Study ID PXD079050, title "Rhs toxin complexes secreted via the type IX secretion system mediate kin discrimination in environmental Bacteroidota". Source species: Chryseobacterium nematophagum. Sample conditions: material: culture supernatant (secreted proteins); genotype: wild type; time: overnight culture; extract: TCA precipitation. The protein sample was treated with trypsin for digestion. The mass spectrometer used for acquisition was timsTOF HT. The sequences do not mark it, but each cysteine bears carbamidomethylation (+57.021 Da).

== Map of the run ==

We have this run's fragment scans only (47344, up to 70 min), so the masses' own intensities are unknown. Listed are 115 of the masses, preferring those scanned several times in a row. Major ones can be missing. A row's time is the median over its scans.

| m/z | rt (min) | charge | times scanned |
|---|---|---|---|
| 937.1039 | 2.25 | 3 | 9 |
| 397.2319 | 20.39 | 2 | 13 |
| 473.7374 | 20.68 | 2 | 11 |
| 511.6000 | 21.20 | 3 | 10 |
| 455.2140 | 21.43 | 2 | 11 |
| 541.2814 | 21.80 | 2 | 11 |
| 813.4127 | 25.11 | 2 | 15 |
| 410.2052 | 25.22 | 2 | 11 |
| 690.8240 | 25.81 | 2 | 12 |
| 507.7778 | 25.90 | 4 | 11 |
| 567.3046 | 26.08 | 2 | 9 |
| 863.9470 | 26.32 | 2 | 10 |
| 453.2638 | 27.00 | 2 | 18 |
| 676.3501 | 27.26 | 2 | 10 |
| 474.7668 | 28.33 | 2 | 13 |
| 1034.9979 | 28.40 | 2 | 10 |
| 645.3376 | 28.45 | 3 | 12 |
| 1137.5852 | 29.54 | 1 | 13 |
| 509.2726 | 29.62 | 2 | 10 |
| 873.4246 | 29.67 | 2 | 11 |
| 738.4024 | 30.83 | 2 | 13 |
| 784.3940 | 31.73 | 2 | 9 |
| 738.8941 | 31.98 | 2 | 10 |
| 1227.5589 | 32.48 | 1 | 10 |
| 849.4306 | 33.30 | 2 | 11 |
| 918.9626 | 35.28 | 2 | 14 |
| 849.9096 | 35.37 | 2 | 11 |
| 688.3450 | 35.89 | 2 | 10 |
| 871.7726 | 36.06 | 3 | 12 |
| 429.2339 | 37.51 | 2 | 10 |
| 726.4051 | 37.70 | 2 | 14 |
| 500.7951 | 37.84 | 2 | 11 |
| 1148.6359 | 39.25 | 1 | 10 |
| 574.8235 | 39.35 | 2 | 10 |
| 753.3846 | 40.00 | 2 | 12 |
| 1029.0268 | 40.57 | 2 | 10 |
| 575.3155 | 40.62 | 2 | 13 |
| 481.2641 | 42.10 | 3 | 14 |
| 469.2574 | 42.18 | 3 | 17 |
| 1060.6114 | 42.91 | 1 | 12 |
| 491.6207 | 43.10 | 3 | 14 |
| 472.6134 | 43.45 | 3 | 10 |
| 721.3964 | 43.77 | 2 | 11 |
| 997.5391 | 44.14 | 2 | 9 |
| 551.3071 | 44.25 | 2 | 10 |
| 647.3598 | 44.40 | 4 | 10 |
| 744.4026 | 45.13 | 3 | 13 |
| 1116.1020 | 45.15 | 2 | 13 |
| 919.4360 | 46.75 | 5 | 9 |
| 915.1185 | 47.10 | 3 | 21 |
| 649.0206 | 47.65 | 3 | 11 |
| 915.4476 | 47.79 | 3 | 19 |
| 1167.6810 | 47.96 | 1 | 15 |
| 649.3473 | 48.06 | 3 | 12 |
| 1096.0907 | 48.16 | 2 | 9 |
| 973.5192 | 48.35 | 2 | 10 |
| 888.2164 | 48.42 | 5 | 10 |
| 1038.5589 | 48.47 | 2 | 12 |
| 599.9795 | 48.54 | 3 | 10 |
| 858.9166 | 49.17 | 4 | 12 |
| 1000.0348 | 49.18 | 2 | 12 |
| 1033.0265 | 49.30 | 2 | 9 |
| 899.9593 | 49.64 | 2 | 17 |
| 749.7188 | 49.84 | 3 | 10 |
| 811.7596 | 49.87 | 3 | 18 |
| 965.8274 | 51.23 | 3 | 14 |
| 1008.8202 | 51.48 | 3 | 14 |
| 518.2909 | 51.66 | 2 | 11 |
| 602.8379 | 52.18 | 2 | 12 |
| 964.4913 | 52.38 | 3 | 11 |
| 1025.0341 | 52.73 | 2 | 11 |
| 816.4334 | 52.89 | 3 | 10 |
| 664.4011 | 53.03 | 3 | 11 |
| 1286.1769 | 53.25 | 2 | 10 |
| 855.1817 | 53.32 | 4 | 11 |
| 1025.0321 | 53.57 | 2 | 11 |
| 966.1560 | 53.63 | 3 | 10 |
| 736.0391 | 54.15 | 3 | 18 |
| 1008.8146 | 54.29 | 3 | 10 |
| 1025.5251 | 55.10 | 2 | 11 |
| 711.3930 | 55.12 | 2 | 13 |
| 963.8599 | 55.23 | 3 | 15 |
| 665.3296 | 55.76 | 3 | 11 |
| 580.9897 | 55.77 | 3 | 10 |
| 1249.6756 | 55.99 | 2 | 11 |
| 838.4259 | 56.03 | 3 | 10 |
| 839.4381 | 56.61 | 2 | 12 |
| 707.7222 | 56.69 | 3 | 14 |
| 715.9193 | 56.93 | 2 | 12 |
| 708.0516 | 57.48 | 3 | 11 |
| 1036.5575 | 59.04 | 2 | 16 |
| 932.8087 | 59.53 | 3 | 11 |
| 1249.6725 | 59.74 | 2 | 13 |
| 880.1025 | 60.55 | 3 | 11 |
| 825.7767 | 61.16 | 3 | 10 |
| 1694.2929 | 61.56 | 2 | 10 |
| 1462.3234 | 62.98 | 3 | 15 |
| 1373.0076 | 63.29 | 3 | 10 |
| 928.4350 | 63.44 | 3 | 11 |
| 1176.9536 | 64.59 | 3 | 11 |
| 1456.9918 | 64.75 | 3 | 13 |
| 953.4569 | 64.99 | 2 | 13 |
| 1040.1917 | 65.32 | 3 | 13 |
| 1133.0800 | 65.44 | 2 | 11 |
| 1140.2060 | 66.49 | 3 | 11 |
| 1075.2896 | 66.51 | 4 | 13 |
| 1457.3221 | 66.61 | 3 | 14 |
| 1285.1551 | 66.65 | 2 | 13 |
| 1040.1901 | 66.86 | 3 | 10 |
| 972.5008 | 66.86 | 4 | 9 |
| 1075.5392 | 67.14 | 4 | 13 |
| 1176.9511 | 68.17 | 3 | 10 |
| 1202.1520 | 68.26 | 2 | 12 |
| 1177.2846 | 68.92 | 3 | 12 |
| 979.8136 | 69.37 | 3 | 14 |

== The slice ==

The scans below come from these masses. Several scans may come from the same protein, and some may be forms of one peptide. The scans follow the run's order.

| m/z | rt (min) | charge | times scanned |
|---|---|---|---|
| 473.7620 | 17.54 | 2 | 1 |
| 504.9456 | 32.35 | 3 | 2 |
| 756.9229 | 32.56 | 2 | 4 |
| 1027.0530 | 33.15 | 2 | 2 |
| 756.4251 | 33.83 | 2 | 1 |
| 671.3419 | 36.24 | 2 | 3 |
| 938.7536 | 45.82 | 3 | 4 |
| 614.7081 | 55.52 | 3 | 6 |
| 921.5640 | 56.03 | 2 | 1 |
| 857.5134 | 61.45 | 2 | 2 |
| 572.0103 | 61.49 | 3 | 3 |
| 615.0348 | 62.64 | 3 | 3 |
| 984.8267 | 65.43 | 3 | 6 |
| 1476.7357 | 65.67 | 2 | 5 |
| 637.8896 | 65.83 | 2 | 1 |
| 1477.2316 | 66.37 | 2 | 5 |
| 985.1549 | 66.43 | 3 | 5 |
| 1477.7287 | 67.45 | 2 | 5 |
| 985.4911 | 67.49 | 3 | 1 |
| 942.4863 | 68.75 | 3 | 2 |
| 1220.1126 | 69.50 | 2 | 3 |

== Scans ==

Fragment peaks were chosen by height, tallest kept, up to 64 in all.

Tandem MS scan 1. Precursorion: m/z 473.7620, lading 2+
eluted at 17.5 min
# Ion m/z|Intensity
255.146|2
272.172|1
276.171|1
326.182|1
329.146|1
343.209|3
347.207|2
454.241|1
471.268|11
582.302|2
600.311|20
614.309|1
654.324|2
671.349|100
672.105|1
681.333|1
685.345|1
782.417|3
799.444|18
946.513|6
Peptide call: FKAEQAPR - 99%
Ion assignments: 671.35 y6; 600.31 y5; 799.44 y7; 471.27 y4; 946.51 parent; 782.42 y7-NH3; 343.21 y3; 347.21 b3; 255.15 y2-NH3; 582.30 y5-H2O; 654.32 y6-NH3; 276.17 b2; 329.15 int. AEQ; 454.24 y4-NH3; 326.18 y3-NH3; 272.17 y2

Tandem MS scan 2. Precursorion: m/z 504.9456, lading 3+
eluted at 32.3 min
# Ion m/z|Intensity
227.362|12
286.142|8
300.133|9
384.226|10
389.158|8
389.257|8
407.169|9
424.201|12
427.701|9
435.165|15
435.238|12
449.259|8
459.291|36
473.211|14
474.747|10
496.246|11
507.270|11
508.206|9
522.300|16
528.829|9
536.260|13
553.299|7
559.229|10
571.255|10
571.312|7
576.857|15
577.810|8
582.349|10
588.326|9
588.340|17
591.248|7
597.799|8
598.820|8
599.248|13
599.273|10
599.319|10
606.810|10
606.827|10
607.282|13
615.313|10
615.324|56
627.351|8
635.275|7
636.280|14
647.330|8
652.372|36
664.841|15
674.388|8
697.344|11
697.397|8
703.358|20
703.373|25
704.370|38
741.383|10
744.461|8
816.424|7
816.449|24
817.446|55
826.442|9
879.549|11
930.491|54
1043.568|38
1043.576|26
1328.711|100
Peptide call: ALVGELNIN(deam)ESKPK - 98%
Ion assignments: 1328.71 y12; 615.32 y11++; 930.49 y8; 459.29 y4; 1043.58 y9; 816.45 y7; 703.36 y6; 588.34 y5; 522.30 y9++; 606.81 y11-NH3++; 577.81 y10-H2O++; 286.14 int. VGE; 697.40 b7; 571.31 y5-NH3

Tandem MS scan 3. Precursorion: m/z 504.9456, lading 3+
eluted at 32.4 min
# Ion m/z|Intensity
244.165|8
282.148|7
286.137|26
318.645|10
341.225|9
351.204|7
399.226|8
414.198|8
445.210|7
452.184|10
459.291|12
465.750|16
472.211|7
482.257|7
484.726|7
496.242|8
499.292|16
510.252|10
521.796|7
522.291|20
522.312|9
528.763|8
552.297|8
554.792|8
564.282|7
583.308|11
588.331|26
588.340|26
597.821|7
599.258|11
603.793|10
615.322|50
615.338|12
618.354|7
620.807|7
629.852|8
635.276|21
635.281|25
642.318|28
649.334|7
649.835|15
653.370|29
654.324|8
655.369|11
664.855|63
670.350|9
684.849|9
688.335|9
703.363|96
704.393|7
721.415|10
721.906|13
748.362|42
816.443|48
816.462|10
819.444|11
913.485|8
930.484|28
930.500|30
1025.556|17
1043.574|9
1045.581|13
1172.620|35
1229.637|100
Same precursor as scan 2 and at about the same time. The peaks in common include that scan's y4, y5, y6, y7, y8, y9, y9++ and y11++.
Peptide call: ALVGELNIN(deam)ESKPK - 99%
Ion assignments: 1229.64 y11; 703.36 y6; 664.86 y12++; 615.32 y11++; 816.44 y7; 1172.62 y10; 930.48 y8; 286.14 int. VGE; 588.33 y5; 522.29 y9++; 1025.56 y9-H2O; 465.75 y8++; 459.29 y4; 341.23 b4; 1043.57 y9; 414.20 int. GELN; 399.23 int. LVGE; 244.17 y2

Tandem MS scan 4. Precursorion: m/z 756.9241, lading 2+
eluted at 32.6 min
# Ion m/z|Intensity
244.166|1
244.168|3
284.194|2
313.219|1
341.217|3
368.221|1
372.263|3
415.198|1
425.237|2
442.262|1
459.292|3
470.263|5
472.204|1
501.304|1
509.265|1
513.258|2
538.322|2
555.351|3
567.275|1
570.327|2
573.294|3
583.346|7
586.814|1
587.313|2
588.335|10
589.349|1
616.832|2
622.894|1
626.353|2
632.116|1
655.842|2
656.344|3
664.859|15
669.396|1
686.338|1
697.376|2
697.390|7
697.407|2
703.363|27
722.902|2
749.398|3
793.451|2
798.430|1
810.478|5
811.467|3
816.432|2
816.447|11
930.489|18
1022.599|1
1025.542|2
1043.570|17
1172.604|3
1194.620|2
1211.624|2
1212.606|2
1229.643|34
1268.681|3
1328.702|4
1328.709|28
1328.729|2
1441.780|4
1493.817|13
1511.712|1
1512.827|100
Same neutral mass as scan 2, at another charge and at about the same time. Recurring here: that scan's b7, y4, y5, y6, y7, y8, y9 and y12.
Peptide call: ALVGELNIN(deam)ESKPK - 99%
Ion assignments: 1512.83 parent; 1229.64 y11; 1328.71 y12; 703.36 y6; 930.49 y8; 1043.57 y9; 664.86 y12++; 816.45 y7; 588.34 y5; 697.39 b7; 583.35 b6; 470.26 b5; 810.48 b8; 1441.78 y13; 341.22 b4; 1172.60 y10; 459.29 y4; 555.35 a6; 656.34 y12-NH3++; 372.26 y3; 1212.61 y11-NH3; 1211.62 y11-H2O; 793.45 b8-NH3; 655.84 y12-H2O++; 570.33 y5-H2O; 284.19 b3; 442.26 y4-NH3; 244.17 y2; 586.81 y10++; 669.40 a7; 472.20 int. NIN(deam)E; 798.43 y7-H2O; 686.34 y6-NH3

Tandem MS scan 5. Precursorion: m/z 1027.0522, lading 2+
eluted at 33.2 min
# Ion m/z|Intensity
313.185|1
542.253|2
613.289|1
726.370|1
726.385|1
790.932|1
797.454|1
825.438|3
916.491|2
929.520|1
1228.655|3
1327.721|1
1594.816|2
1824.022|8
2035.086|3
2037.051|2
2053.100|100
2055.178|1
Peptide call: GGDPSKALVGELNINESKPK - 90%
Ion assignments: 2053.10 parent; 1824.02 y17; 825.44 b9; 1228.66 y11; 542.25 b6; 1594.82 b16; 929.52 y8; 726.39 b8; 1327.72 y12; 613.29 b7; 797.45 y7-H2O

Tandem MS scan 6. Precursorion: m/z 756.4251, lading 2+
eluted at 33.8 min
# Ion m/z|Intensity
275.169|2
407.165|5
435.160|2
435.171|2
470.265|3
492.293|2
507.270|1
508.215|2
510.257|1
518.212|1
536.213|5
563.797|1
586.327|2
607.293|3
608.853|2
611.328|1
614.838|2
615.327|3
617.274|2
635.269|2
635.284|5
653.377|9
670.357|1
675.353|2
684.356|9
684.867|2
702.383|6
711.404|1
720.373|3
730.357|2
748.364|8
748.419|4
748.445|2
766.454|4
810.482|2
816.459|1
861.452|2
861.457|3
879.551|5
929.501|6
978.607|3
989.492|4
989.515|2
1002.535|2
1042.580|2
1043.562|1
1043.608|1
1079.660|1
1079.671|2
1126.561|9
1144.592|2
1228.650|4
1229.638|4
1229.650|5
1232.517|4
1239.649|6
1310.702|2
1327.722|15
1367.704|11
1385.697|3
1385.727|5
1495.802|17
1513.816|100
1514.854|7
Against scan 2, the neutral mass is about 0.98 Da lighter. Moved by the same mass, divided by the ion's charge: scan 2's y6 to 702.38, y8 to 929.50, y9 to 1042.58, y11++ to 614.84, y12 to 1327.72.
Peptide call: ALVGELNINESKPK - 90%
Ion assignments: 1327.72 y12; 684.36 y6-H2O; 929.50 y8; 702.38 y6; 1229.65 y11 M+1; 1228.65 y11; 470.27 b5; 614.84 y11++; 1310.70 y12-NH3; 1042.58 y9; 586.33 y10++; 810.48 b8

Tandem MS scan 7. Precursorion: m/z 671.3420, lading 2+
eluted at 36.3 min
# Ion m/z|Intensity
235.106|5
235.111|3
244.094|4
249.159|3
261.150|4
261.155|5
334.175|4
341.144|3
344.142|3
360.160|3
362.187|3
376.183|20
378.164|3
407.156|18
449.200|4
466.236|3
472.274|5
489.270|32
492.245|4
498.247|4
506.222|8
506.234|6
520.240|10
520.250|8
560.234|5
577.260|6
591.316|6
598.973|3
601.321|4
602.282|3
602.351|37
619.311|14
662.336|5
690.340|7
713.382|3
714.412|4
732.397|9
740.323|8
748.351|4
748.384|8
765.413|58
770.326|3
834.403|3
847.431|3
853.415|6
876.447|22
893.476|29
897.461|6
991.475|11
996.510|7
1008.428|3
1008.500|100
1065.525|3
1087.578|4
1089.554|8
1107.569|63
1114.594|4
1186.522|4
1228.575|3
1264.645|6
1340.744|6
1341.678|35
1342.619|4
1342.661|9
Peptide call: AYVDQYLIDNK - 99%
Ion assignments: 1008.50 y8; 1107.57 y9; 765.41 y6; 602.35 y5; 489.27 y4; 893.48 y7; 876.45 y7-NH3; 376.18 y3; 407.16 int. DQY; 991.48 y8-NH3; 520.24 int. DQYL; 740.32 b6; 748.38 y6-NH3; 506.22 int. YVDQ; 1089.55 y9-H2O; 577.26 b5; 853.42 b7; 662.34 parent-H2O++; 261.16 y2; 560.23 b5-NH3; 235.11 b2; 244.09 int. DQ; 334.18 b3; 449.20 b4; 378.16 int. YVD

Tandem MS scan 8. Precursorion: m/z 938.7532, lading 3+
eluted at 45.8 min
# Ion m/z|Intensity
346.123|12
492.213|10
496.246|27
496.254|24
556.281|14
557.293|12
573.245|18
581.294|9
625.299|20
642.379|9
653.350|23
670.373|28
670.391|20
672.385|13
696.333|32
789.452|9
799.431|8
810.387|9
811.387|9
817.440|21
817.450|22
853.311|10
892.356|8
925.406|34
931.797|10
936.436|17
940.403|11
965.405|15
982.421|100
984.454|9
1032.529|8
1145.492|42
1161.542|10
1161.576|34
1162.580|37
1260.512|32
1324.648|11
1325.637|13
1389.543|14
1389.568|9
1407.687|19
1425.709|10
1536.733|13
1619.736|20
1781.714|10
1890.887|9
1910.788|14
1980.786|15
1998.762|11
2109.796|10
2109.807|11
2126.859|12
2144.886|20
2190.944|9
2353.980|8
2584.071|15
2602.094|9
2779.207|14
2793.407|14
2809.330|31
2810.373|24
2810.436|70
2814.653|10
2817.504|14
Peptide call: LVTENIFSQEYTEDYGDNAESYAR - 99%
Ion assignments: 982.42 y9; 1145.49 y10; 1162.58 b10 M+1; 925.41 y8; 1161.58 b10; 1260.51 y11; 696.33 y6; 670.37 b6; 496.25 y4; 653.35 b6-NH3; 817.45 b7; 625.30 y5; 2144.89 y18; 1407.69 b12-H2O; 573.25 y10++; 2584.07 y22-H2O; 965.41 y9-NH3; 1980.79 y17-NH3; 1910.79 y16; 1389.54 y12; 1536.73 b13-H2O; 557.29 b5; 2126.86 y18-H2O; 1324.65 b11; 492.21 int. FSQE; 1425.71 b12; 811.39 y7 M+1; 789.45 a7; 810.39 y7; 2602.09 y22; 1032.53 b9; 799.43 b7-H2O; 2353.98 y20-H2O

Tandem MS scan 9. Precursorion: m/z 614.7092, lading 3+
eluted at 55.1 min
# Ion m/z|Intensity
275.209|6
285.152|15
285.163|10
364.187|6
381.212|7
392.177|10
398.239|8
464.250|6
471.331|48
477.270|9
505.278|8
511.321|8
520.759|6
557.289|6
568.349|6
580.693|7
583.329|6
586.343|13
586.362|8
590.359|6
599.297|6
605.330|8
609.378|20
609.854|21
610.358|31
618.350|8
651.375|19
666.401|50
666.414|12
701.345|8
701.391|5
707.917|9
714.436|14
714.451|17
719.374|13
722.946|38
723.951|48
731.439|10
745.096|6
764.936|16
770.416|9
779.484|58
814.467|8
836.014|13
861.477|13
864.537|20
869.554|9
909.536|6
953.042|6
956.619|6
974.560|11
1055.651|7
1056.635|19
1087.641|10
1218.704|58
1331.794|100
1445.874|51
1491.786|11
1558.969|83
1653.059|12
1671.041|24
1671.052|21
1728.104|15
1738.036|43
Peptide call: NGLLIIYDLIKDPVKK - 99%
Ion assignments: 1331.79 y11; 779.48 y13++; 1218.70 y10; 666.40 y11++; 471.33 y4; 722.95 y12++; 610.36 y10++ M+1; 1671.04 y14; 609.85 y10++; 864.54 y15++; 714.45 y6; 285.15 b3; 714.44 y12-NH3++; 836.01 y14++; 1653.06 y14-H2O; 285.16 y5-NH3++; 511.32 b5; 586.36 y5; 398.24 b4; 1055.65 y9; 381.21 b4-NH3; 275.21 y2; 568.35 y5-H2O

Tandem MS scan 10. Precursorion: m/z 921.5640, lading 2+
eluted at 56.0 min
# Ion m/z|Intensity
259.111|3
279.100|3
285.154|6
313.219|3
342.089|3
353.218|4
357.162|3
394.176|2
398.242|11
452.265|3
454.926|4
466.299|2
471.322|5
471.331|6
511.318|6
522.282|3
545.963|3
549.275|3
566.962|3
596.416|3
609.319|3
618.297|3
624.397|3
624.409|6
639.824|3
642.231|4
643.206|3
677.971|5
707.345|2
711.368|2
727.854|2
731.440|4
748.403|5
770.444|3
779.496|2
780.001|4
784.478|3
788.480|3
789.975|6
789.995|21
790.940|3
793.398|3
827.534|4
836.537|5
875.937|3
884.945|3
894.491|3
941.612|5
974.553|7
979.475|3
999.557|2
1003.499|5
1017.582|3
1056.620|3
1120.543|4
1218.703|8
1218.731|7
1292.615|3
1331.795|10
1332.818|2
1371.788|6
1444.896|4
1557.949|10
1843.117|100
The same neutral mass as scan 9, in a different charge state. The peaks in common include that scan's b3, b4, b5, y4, y10, y11 and y13++.
Peptide call: NGLLIIYDLIKDPVKK - 90%
Ion assignments: 398.24 b4; 1331.80 y11; 1557.95 y13; 1218.70 y10; 471.33 y4; 285.15 b3; 624.41 b6; 511.32 b5; 1371.79 b12; 1444.90 y12; 827.53 y7; 780.00 y13++ M+1; 596.42 a6; 770.44 b7-NH3; 779.50 y13++

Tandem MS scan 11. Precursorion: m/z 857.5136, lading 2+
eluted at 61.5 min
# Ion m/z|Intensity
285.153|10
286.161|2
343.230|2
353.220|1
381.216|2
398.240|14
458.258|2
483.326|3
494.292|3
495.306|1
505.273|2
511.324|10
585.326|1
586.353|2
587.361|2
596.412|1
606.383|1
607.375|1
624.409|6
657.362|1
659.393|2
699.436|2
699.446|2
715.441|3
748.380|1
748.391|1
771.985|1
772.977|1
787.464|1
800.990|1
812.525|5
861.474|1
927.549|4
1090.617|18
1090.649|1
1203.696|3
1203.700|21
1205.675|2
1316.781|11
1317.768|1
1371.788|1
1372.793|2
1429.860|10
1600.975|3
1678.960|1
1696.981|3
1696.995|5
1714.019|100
Compared with scan 9, this peptide measures about 128.09 Da lighter. Shared peaks include scan 9's b3, b4 and b5. Moved by the same mass: that scan's y4 to 343.23 (y3 here), y5 to 458.26 (y4 here), y6 to 586.35 (y5 here), y9 to 927.55 (y8 here), y10 to 1090.62 (y9 here).
Peptide call: NGLLIIYDLIKDPVK - 99%
Ion assignments: 1714.02 parent; 1203.70 y10; 1090.62 y9; 398.24 b4; 1316.78 y11; 285.15 b3; 1429.86 y12; 511.32 b5; 624.41 b6; 812.53 y7; 927.55 y8; 715.44 y12++; 494.29 b5-NH3; 483.33 a5; 381.22 b4-NH3; 343.23 y3; 586.35 y5; 699.44 y6; 1372.79 b12 M+1; 458.26 y4; 607.38 b6-NH3; 1371.79 b12; 787.46 b7; 596.41 a6; 771.99 y13++

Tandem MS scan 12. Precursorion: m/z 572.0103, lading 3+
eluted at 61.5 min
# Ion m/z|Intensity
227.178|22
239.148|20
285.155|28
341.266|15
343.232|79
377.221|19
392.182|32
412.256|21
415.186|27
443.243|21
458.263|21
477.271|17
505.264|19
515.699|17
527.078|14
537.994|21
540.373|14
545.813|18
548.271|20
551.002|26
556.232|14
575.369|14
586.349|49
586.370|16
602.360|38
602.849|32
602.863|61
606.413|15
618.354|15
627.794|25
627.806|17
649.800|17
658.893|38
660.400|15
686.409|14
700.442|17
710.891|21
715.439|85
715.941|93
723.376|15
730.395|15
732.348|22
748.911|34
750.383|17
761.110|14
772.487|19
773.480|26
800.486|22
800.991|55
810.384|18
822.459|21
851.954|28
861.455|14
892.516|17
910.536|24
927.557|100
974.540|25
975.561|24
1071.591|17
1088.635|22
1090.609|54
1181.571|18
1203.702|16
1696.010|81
The same neutral mass as scan 11, at another charge and at about the same time. Shared peaks include that scan's b3, y3, y4, y5, y8, y9, y10 and y12++.
Peptide call: NGLLIIYDLIKDPVK - 99%
Ion assignments: 927.56 y8; 715.94 y12++ M+1; 715.44 y12++; 343.23 y3; 1090.61 y9; 586.35 y5; 602.36 y10++; 658.89 y11++; 392.18 int. IYD; 285.16 b3; 910.54 y8-NH3; 800.49 y14++; 458.26 y4; 505.26 int. IIYD; 545.81 y9++; 1203.70 y10; 686.41 b12++

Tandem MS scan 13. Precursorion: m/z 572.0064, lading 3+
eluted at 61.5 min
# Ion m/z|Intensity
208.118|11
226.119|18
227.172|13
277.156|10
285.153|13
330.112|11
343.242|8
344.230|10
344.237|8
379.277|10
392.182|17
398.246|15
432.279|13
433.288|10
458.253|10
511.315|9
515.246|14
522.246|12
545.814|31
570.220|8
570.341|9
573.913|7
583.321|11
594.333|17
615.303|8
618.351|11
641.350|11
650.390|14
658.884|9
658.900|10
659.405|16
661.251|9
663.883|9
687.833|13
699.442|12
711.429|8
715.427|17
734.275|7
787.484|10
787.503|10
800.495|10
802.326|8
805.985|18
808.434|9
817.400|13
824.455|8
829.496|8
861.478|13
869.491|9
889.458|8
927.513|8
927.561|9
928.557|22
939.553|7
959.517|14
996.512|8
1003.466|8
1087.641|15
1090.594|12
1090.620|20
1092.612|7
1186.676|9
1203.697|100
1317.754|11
The same precursor as scan 12 and at about the same time. Recurring here: that scan's y4, y8, y9, y9++, y10, y11++, y12++ and y14++.
Peptide call: NGLLIIYDLIKDPVK - 99%
Ion assignments: 1203.70 y10; 545.81 y9++; 1090.62 y9; 392.18 int. IYD; 715.43 y12++; 659.41 y11++ M+1; 398.25 b4; 650.39 y11-NH3++; 285.15 b3; 699.44 y6; 658.90 y11++; 458.25 y4; 787.48 b7; 800.50 y14++; 511.32 b5; 927.56 y8; 1186.68 y10-NH3; 343.24 y3

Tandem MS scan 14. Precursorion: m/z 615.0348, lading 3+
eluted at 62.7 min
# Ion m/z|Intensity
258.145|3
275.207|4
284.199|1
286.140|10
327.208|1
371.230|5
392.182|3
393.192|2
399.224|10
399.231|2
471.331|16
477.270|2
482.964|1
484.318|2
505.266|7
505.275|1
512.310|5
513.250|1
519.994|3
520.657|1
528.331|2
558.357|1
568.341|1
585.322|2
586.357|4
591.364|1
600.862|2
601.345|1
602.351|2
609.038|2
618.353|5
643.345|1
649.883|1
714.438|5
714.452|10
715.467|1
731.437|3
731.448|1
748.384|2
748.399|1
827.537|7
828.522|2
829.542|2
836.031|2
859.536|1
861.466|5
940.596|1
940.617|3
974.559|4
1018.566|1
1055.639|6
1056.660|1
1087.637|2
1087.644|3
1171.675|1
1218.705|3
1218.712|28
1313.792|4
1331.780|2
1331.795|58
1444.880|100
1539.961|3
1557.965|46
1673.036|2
Compared with scan 10, this peptide measures about 0.97 Da heavier. Recurring here: that scan's y4, y7, y10, y11, y12 and y13.
Peptide call: N(deam)GLLIIYDLIKDPVKK - 95%
Ion assignments: 1444.88 y12; 1331.80 y11; 1557.97 y13; 1218.71 y10; 471.33 y4; 286.14 b3; 714.45 y6; 399.22 b4; 827.54 y7; 505.27 int. IIYD; 1055.64 y9; 371.23 a4; 512.31 b5; 1313.79 y11-H2O; 275.21 y2; 586.36 y5; 258.15 a3; 940.62 y8; 392.18 int. IYD; 519.99 y13+++; 1539.96 y13-H2O; 484.32 a5; 528.33 y9++; 836.03 y14++; 609.04 parent-H2O+++; 601.35 y10-NH3++; 568.34 y5-H2O; 284.20 int. GLL

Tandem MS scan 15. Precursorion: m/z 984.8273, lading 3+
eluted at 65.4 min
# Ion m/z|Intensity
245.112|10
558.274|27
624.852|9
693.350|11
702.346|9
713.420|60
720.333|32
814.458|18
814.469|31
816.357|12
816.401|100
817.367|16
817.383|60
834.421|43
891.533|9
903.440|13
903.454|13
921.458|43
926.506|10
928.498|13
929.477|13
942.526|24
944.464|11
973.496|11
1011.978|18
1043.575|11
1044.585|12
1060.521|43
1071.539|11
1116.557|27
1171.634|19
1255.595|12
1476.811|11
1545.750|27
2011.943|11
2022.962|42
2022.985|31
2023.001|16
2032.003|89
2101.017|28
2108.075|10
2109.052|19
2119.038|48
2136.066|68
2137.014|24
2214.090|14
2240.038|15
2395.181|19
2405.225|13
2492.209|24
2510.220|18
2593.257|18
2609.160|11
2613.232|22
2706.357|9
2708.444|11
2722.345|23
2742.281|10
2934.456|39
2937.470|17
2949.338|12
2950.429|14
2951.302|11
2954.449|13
Peptide call: DILTDYLSPEFIQDMQTQTPEQIVK - 99%
Ion assignments: 816.40 b7-H2O; 2032.00 y17; 713.42 y6; 2119.04 y18; 921.46 b8; 834.42 b7; 814.47 y7; 2101.02 y18-H2O; 1116.56 y19++; 1545.75 y13; 558.27 b5; 942.53 y8; 2492.21 y21-H2O; 2395.18 y20; 1171.63 y10; 2593.26 y22-H2O; 2510.22 y21; 2240.04 b19; 2214.09 y19-H2O; 903.44 b8-H2O; 903.45 y15++; 1255.60 y21++; 1044.59 y9 M+1; 1043.58 y9; 2706.36 y23-H2O

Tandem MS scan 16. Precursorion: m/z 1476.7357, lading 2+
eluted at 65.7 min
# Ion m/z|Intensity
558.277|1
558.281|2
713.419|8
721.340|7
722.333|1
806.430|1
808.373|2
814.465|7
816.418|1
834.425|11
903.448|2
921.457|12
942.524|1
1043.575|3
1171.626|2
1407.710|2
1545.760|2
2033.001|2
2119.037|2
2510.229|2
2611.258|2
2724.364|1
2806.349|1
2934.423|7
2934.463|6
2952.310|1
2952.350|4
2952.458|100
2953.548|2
The same neutral mass as scan 15, at another charge and at about the same time. The peaks in common include scan 15's y6, y7, y8, y9, y10, y13, y18 and y21.
Peptide call: DILTDYLSPEFIQDMQTQTPEQIVK - 99%
Ion assignments: 2952.46 parent; 921.46 b8; 834.43 b7; 713.42 y6; 814.47 y7; 721.34 b6; 1043.58 y9; 2611.26 y22; 2510.23 y21; 1407.71 b12; 2119.04 y18; 1545.76 y13; 1171.63 y10; 806.43 a7; 2724.36 y23; 942.52 y8; 816.42 b7-H2O; 558.28 b5; 2806.35 b24

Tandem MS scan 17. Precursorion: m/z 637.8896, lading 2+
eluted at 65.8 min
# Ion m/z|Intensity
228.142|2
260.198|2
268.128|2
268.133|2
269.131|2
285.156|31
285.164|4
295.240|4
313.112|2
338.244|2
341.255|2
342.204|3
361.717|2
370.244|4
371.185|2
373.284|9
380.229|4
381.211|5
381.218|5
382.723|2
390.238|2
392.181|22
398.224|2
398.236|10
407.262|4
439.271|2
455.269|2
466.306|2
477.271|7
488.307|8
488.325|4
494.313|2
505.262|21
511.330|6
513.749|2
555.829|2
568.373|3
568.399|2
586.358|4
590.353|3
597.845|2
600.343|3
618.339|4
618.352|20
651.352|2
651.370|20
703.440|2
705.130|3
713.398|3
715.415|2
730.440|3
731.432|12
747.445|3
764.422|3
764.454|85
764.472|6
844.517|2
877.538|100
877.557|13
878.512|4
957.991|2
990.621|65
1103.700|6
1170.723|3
Compared with scan 13, this peptide measures about 439.23 Da lighter. Recurring here: scan 13's b3 and b4. Moved by the same mass: scan 13's y10 to 764.45 (y6 here).
Peptide call: NGLLIIYDLIK - 99%
Ion assignments: 877.54 y7; 764.45 y6; 990.62 y8; 285.16 b3; 392.18 int. IYD; 505.26 int. IIYD; 651.37 y5; 398.24 b4; 373.28 y3; 488.31 y4; 1103.70 y9; 511.33 b5; 381.21 b4-NH3; 370.24 a4; 380.23 b4-H2O; 342.20 int. DLI; 268.13 b3-NH3; 439.27 y7++; 260.20 y2; 390.24 int. IIY

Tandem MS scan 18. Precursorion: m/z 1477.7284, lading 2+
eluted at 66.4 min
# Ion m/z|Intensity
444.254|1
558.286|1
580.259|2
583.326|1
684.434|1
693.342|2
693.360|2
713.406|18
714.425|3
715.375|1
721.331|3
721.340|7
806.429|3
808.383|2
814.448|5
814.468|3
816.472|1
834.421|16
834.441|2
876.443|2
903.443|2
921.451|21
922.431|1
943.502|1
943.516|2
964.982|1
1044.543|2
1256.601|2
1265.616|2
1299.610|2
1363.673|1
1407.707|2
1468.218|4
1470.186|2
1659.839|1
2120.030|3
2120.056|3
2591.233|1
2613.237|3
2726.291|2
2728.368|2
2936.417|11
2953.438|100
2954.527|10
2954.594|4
Peptide call: DILTDYLSPEFIQDMQTQ(deam)TPEQIVK isolated at M+1 - 85%
Ion assignments: 2953.44 parent; 921.45 b8; 713.41 y6; 834.42 b7; 721.34 b6; 1468.22 parent-H2O++; 814.47 y7; 2120.03 y18; 806.43 a7; 903.44 b8-H2O; 1044.54 y9; 1407.71 b12; 693.34 a6; 943.52 y8; 1659.84 y14; 558.29 b5

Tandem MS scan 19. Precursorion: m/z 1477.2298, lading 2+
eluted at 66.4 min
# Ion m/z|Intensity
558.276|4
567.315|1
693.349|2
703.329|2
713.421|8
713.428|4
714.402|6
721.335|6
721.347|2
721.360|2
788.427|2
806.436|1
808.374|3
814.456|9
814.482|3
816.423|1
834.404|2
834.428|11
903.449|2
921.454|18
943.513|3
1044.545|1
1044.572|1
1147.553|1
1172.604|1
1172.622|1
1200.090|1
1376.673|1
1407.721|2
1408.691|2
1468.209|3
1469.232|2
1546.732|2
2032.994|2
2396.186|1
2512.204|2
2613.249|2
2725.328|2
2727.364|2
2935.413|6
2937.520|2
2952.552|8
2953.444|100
Relative to scan 15, this peptide measures about 0.98 Da heavier. Shared peaks include that scan's b5, b7, b8, y6 and y7. Moved by the same mass: that scan's y8 to 943.51, y9 to 1044.55, y10 to 1172.62, y13 to 1546.73, y17 to 2032.99.
Peptide call: DILTDYLSPEFIQDMQTQ(deam)TPEQIVK - 90% / DILTDYLSPEFIQDMQTQTPEQ(deam)IVK - 5%
Localization is not certain.
Ion assignments, assuming the first: 2953.44 parent; 921.45 b8; 834.43 b7; 814.46 y7; 713.42 y6; 721.34 b6; 558.28 b5; 1468.21 parent-H2O++; 943.51 y8; 2032.99 y17; 1546.73 y13; 693.35 a6; 2725.33 y23; 903.45 b8-H2O; 703.33 b6-H2O; 1407.72 b12; 816.42 b7-H2O; 806.44 a7; 1044.55 y9; 2396.19 y20; 1147.55 b10; 567.32 int. PEQIV; 1172.62 y10

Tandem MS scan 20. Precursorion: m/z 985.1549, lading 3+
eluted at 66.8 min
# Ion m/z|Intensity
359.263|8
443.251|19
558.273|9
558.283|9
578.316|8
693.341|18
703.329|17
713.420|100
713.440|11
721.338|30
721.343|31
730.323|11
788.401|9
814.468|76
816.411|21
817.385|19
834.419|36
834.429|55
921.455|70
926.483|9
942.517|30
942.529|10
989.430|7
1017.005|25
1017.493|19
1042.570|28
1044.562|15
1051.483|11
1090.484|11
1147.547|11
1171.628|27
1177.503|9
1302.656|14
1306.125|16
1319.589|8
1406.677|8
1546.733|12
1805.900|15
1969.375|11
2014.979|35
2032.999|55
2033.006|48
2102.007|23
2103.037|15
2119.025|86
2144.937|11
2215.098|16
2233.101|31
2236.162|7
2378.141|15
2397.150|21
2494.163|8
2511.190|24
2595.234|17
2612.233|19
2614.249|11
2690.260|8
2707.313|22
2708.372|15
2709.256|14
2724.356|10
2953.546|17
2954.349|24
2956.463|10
Same neutral mass as scan 19, at another charge and at about the same time. A modification may sit on another residue here, which would move the fragments between the two sites. Shared peaks include scan 19's b6, b7, b8, b10, y6, y7, y13 and y17.
Peptide call: DILTDYLSPEFIQ(deam)DMQTQTPEQIVK - 95%
Ion assignments: 713.42 y6; 814.47 y7; 921.46 b8; 834.43 b7; 2033.00 y17; 2014.98 y17-H2O; 2233.10 y19; 721.34 b6; 1171.63 y10; 1017.01 y17++; 2511.19 y21; 2102.01 y18-H2O; 2707.31 y23-H2O; 816.41 b7-H2O; 2612.23 y22; 443.25 b4; 693.34 a6; 2595.23 y22-NH3; 703.33 b6-H2O; 2215.10 y19-H2O; 2378.14 y20-H2O; 1302.66 y11; 1546.73 y13; 1147.55 b10; 942.53 y8; 558.27 b5; 2690.26 b23-H2O; 359.26 y3; 2494.16 y21-NH3

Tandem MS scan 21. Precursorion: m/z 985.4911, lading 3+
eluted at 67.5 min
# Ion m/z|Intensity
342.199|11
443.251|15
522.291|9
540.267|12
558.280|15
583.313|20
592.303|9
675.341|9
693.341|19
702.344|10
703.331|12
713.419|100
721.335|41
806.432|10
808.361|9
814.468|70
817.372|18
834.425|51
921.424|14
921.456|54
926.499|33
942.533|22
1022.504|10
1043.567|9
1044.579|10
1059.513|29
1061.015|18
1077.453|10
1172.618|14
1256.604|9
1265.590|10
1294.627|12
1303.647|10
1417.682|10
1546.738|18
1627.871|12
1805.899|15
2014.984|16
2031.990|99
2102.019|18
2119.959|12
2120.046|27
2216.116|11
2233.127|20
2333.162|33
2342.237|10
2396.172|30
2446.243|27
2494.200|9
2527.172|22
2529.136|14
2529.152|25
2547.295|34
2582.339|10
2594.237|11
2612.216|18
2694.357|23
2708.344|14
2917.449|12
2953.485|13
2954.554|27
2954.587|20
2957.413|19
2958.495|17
Peptide call: DILTDYLSPEFIQDMQ(deam)TQTPEQIVK isolated at M+1 - 90%
Ion assignments: 713.42 y6; 814.47 y7; 921.46 b8; 834.43 b7; 721.34 b6; 2396.17 y20; 2120.05 y18; 942.53 y8; 2233.13 y19; 693.34 a6; 2612.22 y22; 2102.02 y18-H2O; 1546.74 y13; 2014.98 y17-H2O; 558.28 b5; 443.25 b4; 2708.34 y23-NH3; 1172.62 y10; 703.33 b6-H2O; 1294.63 b11; 540.27 b5-H2O; 2216.12 y19-NH3; 342.20 b3; 2594.24 y22-H2O; 806.43 a7; 1044.58 y9 M+1; 1303.65 y11; 1043.57 y9; 522.29 y9++; 2494.20 y21-NH3

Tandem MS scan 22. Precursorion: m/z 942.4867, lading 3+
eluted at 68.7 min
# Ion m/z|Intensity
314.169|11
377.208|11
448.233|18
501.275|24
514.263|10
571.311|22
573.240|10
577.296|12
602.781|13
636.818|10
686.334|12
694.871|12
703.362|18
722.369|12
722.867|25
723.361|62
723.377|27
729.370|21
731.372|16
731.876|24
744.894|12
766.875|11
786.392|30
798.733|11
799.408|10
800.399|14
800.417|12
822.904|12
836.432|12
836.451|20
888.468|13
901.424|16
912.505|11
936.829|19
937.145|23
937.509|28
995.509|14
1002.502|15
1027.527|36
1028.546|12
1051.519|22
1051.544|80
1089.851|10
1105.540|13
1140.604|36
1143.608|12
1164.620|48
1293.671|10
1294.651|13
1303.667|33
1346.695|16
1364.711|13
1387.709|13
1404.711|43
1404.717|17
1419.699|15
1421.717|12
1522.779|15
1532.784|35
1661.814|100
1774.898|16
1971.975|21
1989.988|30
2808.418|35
Peptide call: NYGTHILLDIYTGAEINTLFQAETK - 99%
Ion assignments: 1661.81 b15; 1051.54 y9; 723.36 y6; 1164.62 y10; 1404.71 y13-NH3; 1140.60 b10; 1027.53 b9; 1532.78 b14; 1303.67 b11; 1989.99 b18; 937.51 y8; 722.87 b13-NH3++; 731.88 b13++ M+1; 1971.98 b18-H2O; 836.45 y7; 448.23 y4; 1404.72 b12; 1346.70 y12-H2O; 731.37 b13++; 1774.90 b16; 1522.78 y14; 995.51 b18++; 1387.71 b12-NH3; 1364.71 y12; 686.33 b6; 722.37 b13-H2O++; 822.90 b15-NH3++; 1421.72 y13; 377.21 y3; 314.17 int. AEI; 912.51 b8; 573.24 b5; 514.26 b9++; 1293.67 y11; 799.41 b7

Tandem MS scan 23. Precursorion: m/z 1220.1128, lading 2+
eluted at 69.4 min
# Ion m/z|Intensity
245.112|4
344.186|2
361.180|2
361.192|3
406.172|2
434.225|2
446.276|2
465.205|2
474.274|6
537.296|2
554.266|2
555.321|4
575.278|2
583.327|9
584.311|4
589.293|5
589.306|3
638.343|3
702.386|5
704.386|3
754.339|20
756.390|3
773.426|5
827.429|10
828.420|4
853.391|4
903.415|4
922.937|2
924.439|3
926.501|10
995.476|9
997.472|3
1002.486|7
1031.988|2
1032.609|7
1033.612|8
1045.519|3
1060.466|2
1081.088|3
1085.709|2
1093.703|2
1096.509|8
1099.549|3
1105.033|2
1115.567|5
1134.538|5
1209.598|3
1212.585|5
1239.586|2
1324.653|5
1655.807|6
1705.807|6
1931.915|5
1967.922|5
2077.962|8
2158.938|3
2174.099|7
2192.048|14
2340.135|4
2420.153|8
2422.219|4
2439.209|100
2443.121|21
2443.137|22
Peptide call: VFNIDIANDLDITAAVNNYSEK - 99%
Ion assignments: 2439.21 parent; 754.34 y6; 995.48 y9; 1096.51 y10; 1002.49 b9; 474.27 b4; 1212.59 b11-H2O; 773.43 b7; 1115.57 b10; 702.39 b6; 1324.65 y12; 589.29 b5; 853.39 y7; 2340.14 y21; 756.39 b7-NH3; 1209.60 y11; 924.44 y8; 361.19 b3; 446.28 a4

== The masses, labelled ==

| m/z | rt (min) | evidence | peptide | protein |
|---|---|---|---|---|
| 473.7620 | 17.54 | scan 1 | FKAEQAPR | MACPF domain-containing protein (A0A3M7LDU7) |
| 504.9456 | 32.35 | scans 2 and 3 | ALVGELNIN(deam)ESKPK | MACPF domain-containing protein (A0A3M7LDU7) |
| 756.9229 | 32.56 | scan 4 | ALVGELNIN(deam)ESKPK | MACPF domain-containing protein (A0A3M7LDU7) |
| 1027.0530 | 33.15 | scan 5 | GGDPSKALVGELNINESKPK | MACPF domain-containing protein (A0A3M7LDU7) |
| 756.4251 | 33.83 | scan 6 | ALVGELNINESKPK | MACPF domain-containing protein (A0A3M7LDU7) |
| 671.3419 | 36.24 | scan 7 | AYVDQYLIDNK | MACPF domain-containing protein (A0A3M7LDU7) |
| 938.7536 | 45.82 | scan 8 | LVTENIFSQEYTEDYGDNAESYAR | MACPF domain-containing protein (A0A3M7LDU7) |
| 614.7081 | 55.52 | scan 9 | NGLLIIYDLIKDPVKK | MACPF domain-containing protein (A0A3M7LDU7) |
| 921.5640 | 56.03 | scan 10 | NGLLIIYDLIKDPVKK | MACPF domain-containing protein (A0A3M7LDU7) |
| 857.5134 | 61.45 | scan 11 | NGLLIIYDLIKDPVK | MACPF domain-containing protein (A0A3M7LDU7) |
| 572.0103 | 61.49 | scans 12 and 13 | NGLLIIYDLIKDPVK | MACPF domain-containing protein (A0A3M7LDU7) |
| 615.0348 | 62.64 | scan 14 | N(deam)GLLIIYDLIKDPVKK | MACPF domain-containing protein (A0A3M7LDU7) |
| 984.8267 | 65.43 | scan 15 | DILTDYLSPEFIQDMQTQTPEQIVK | MACPF domain-containing protein (A0A3M7LDU7) |
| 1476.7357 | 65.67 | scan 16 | DILTDYLSPEFIQDMQTQTPEQIVK | MACPF domain-containing protein (A0A3M7LDU7) |
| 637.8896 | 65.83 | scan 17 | NGLLIIYDLIK | MACPF domain-containing protein (A0A3M7LDU7) |
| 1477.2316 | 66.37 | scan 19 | DILTDYLSPEFIQDMQTQ(deam)TPEQIVK (site uncertain) | MACPF domain-containing protein (A0A3M7LDU7) |
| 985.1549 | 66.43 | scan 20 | DILTDYLSPEFIQ(deam)DMQTQTPEQIVK | MACPF domain-containing protein (A0A3M7LDU7) |
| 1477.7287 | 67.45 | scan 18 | DILTDYLSPEFIQDMQTQ(deam)TPEQIVK isolated at M+1 | MACPF domain-containing protein (A0A3M7LDU7) |
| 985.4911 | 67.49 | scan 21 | DILTDYLSPEFIQDMQ(deam)TQTPEQIVK isolated at M+1 | MACPF domain-containing protein (A0A3M7LDU7) |
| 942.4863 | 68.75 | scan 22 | NYGTHILLDIYTGAEINTLFQAETK | MACPF domain-containing protein (A0A3M7LDU7) |
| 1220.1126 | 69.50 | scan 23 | VFNIDIANDLDITAAVNNYSEK | MACPF domain-containing protein (A0A3M7LDU7) |

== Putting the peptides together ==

- Scans 1, 2, 3, 4, 5, 6, 7, 8, 9, 10, 11, 12, 13, 14, 15, 16, 17, 18, 19, 20, 21, 22 and 23: 11 peptides of MACPF domain-containing protein (D1632_02700, A0A3M7LDU7). These scans cover residues 79-110, 169-218, 237-258, 265-284, 307-322 and 327-337 of its 460 residues.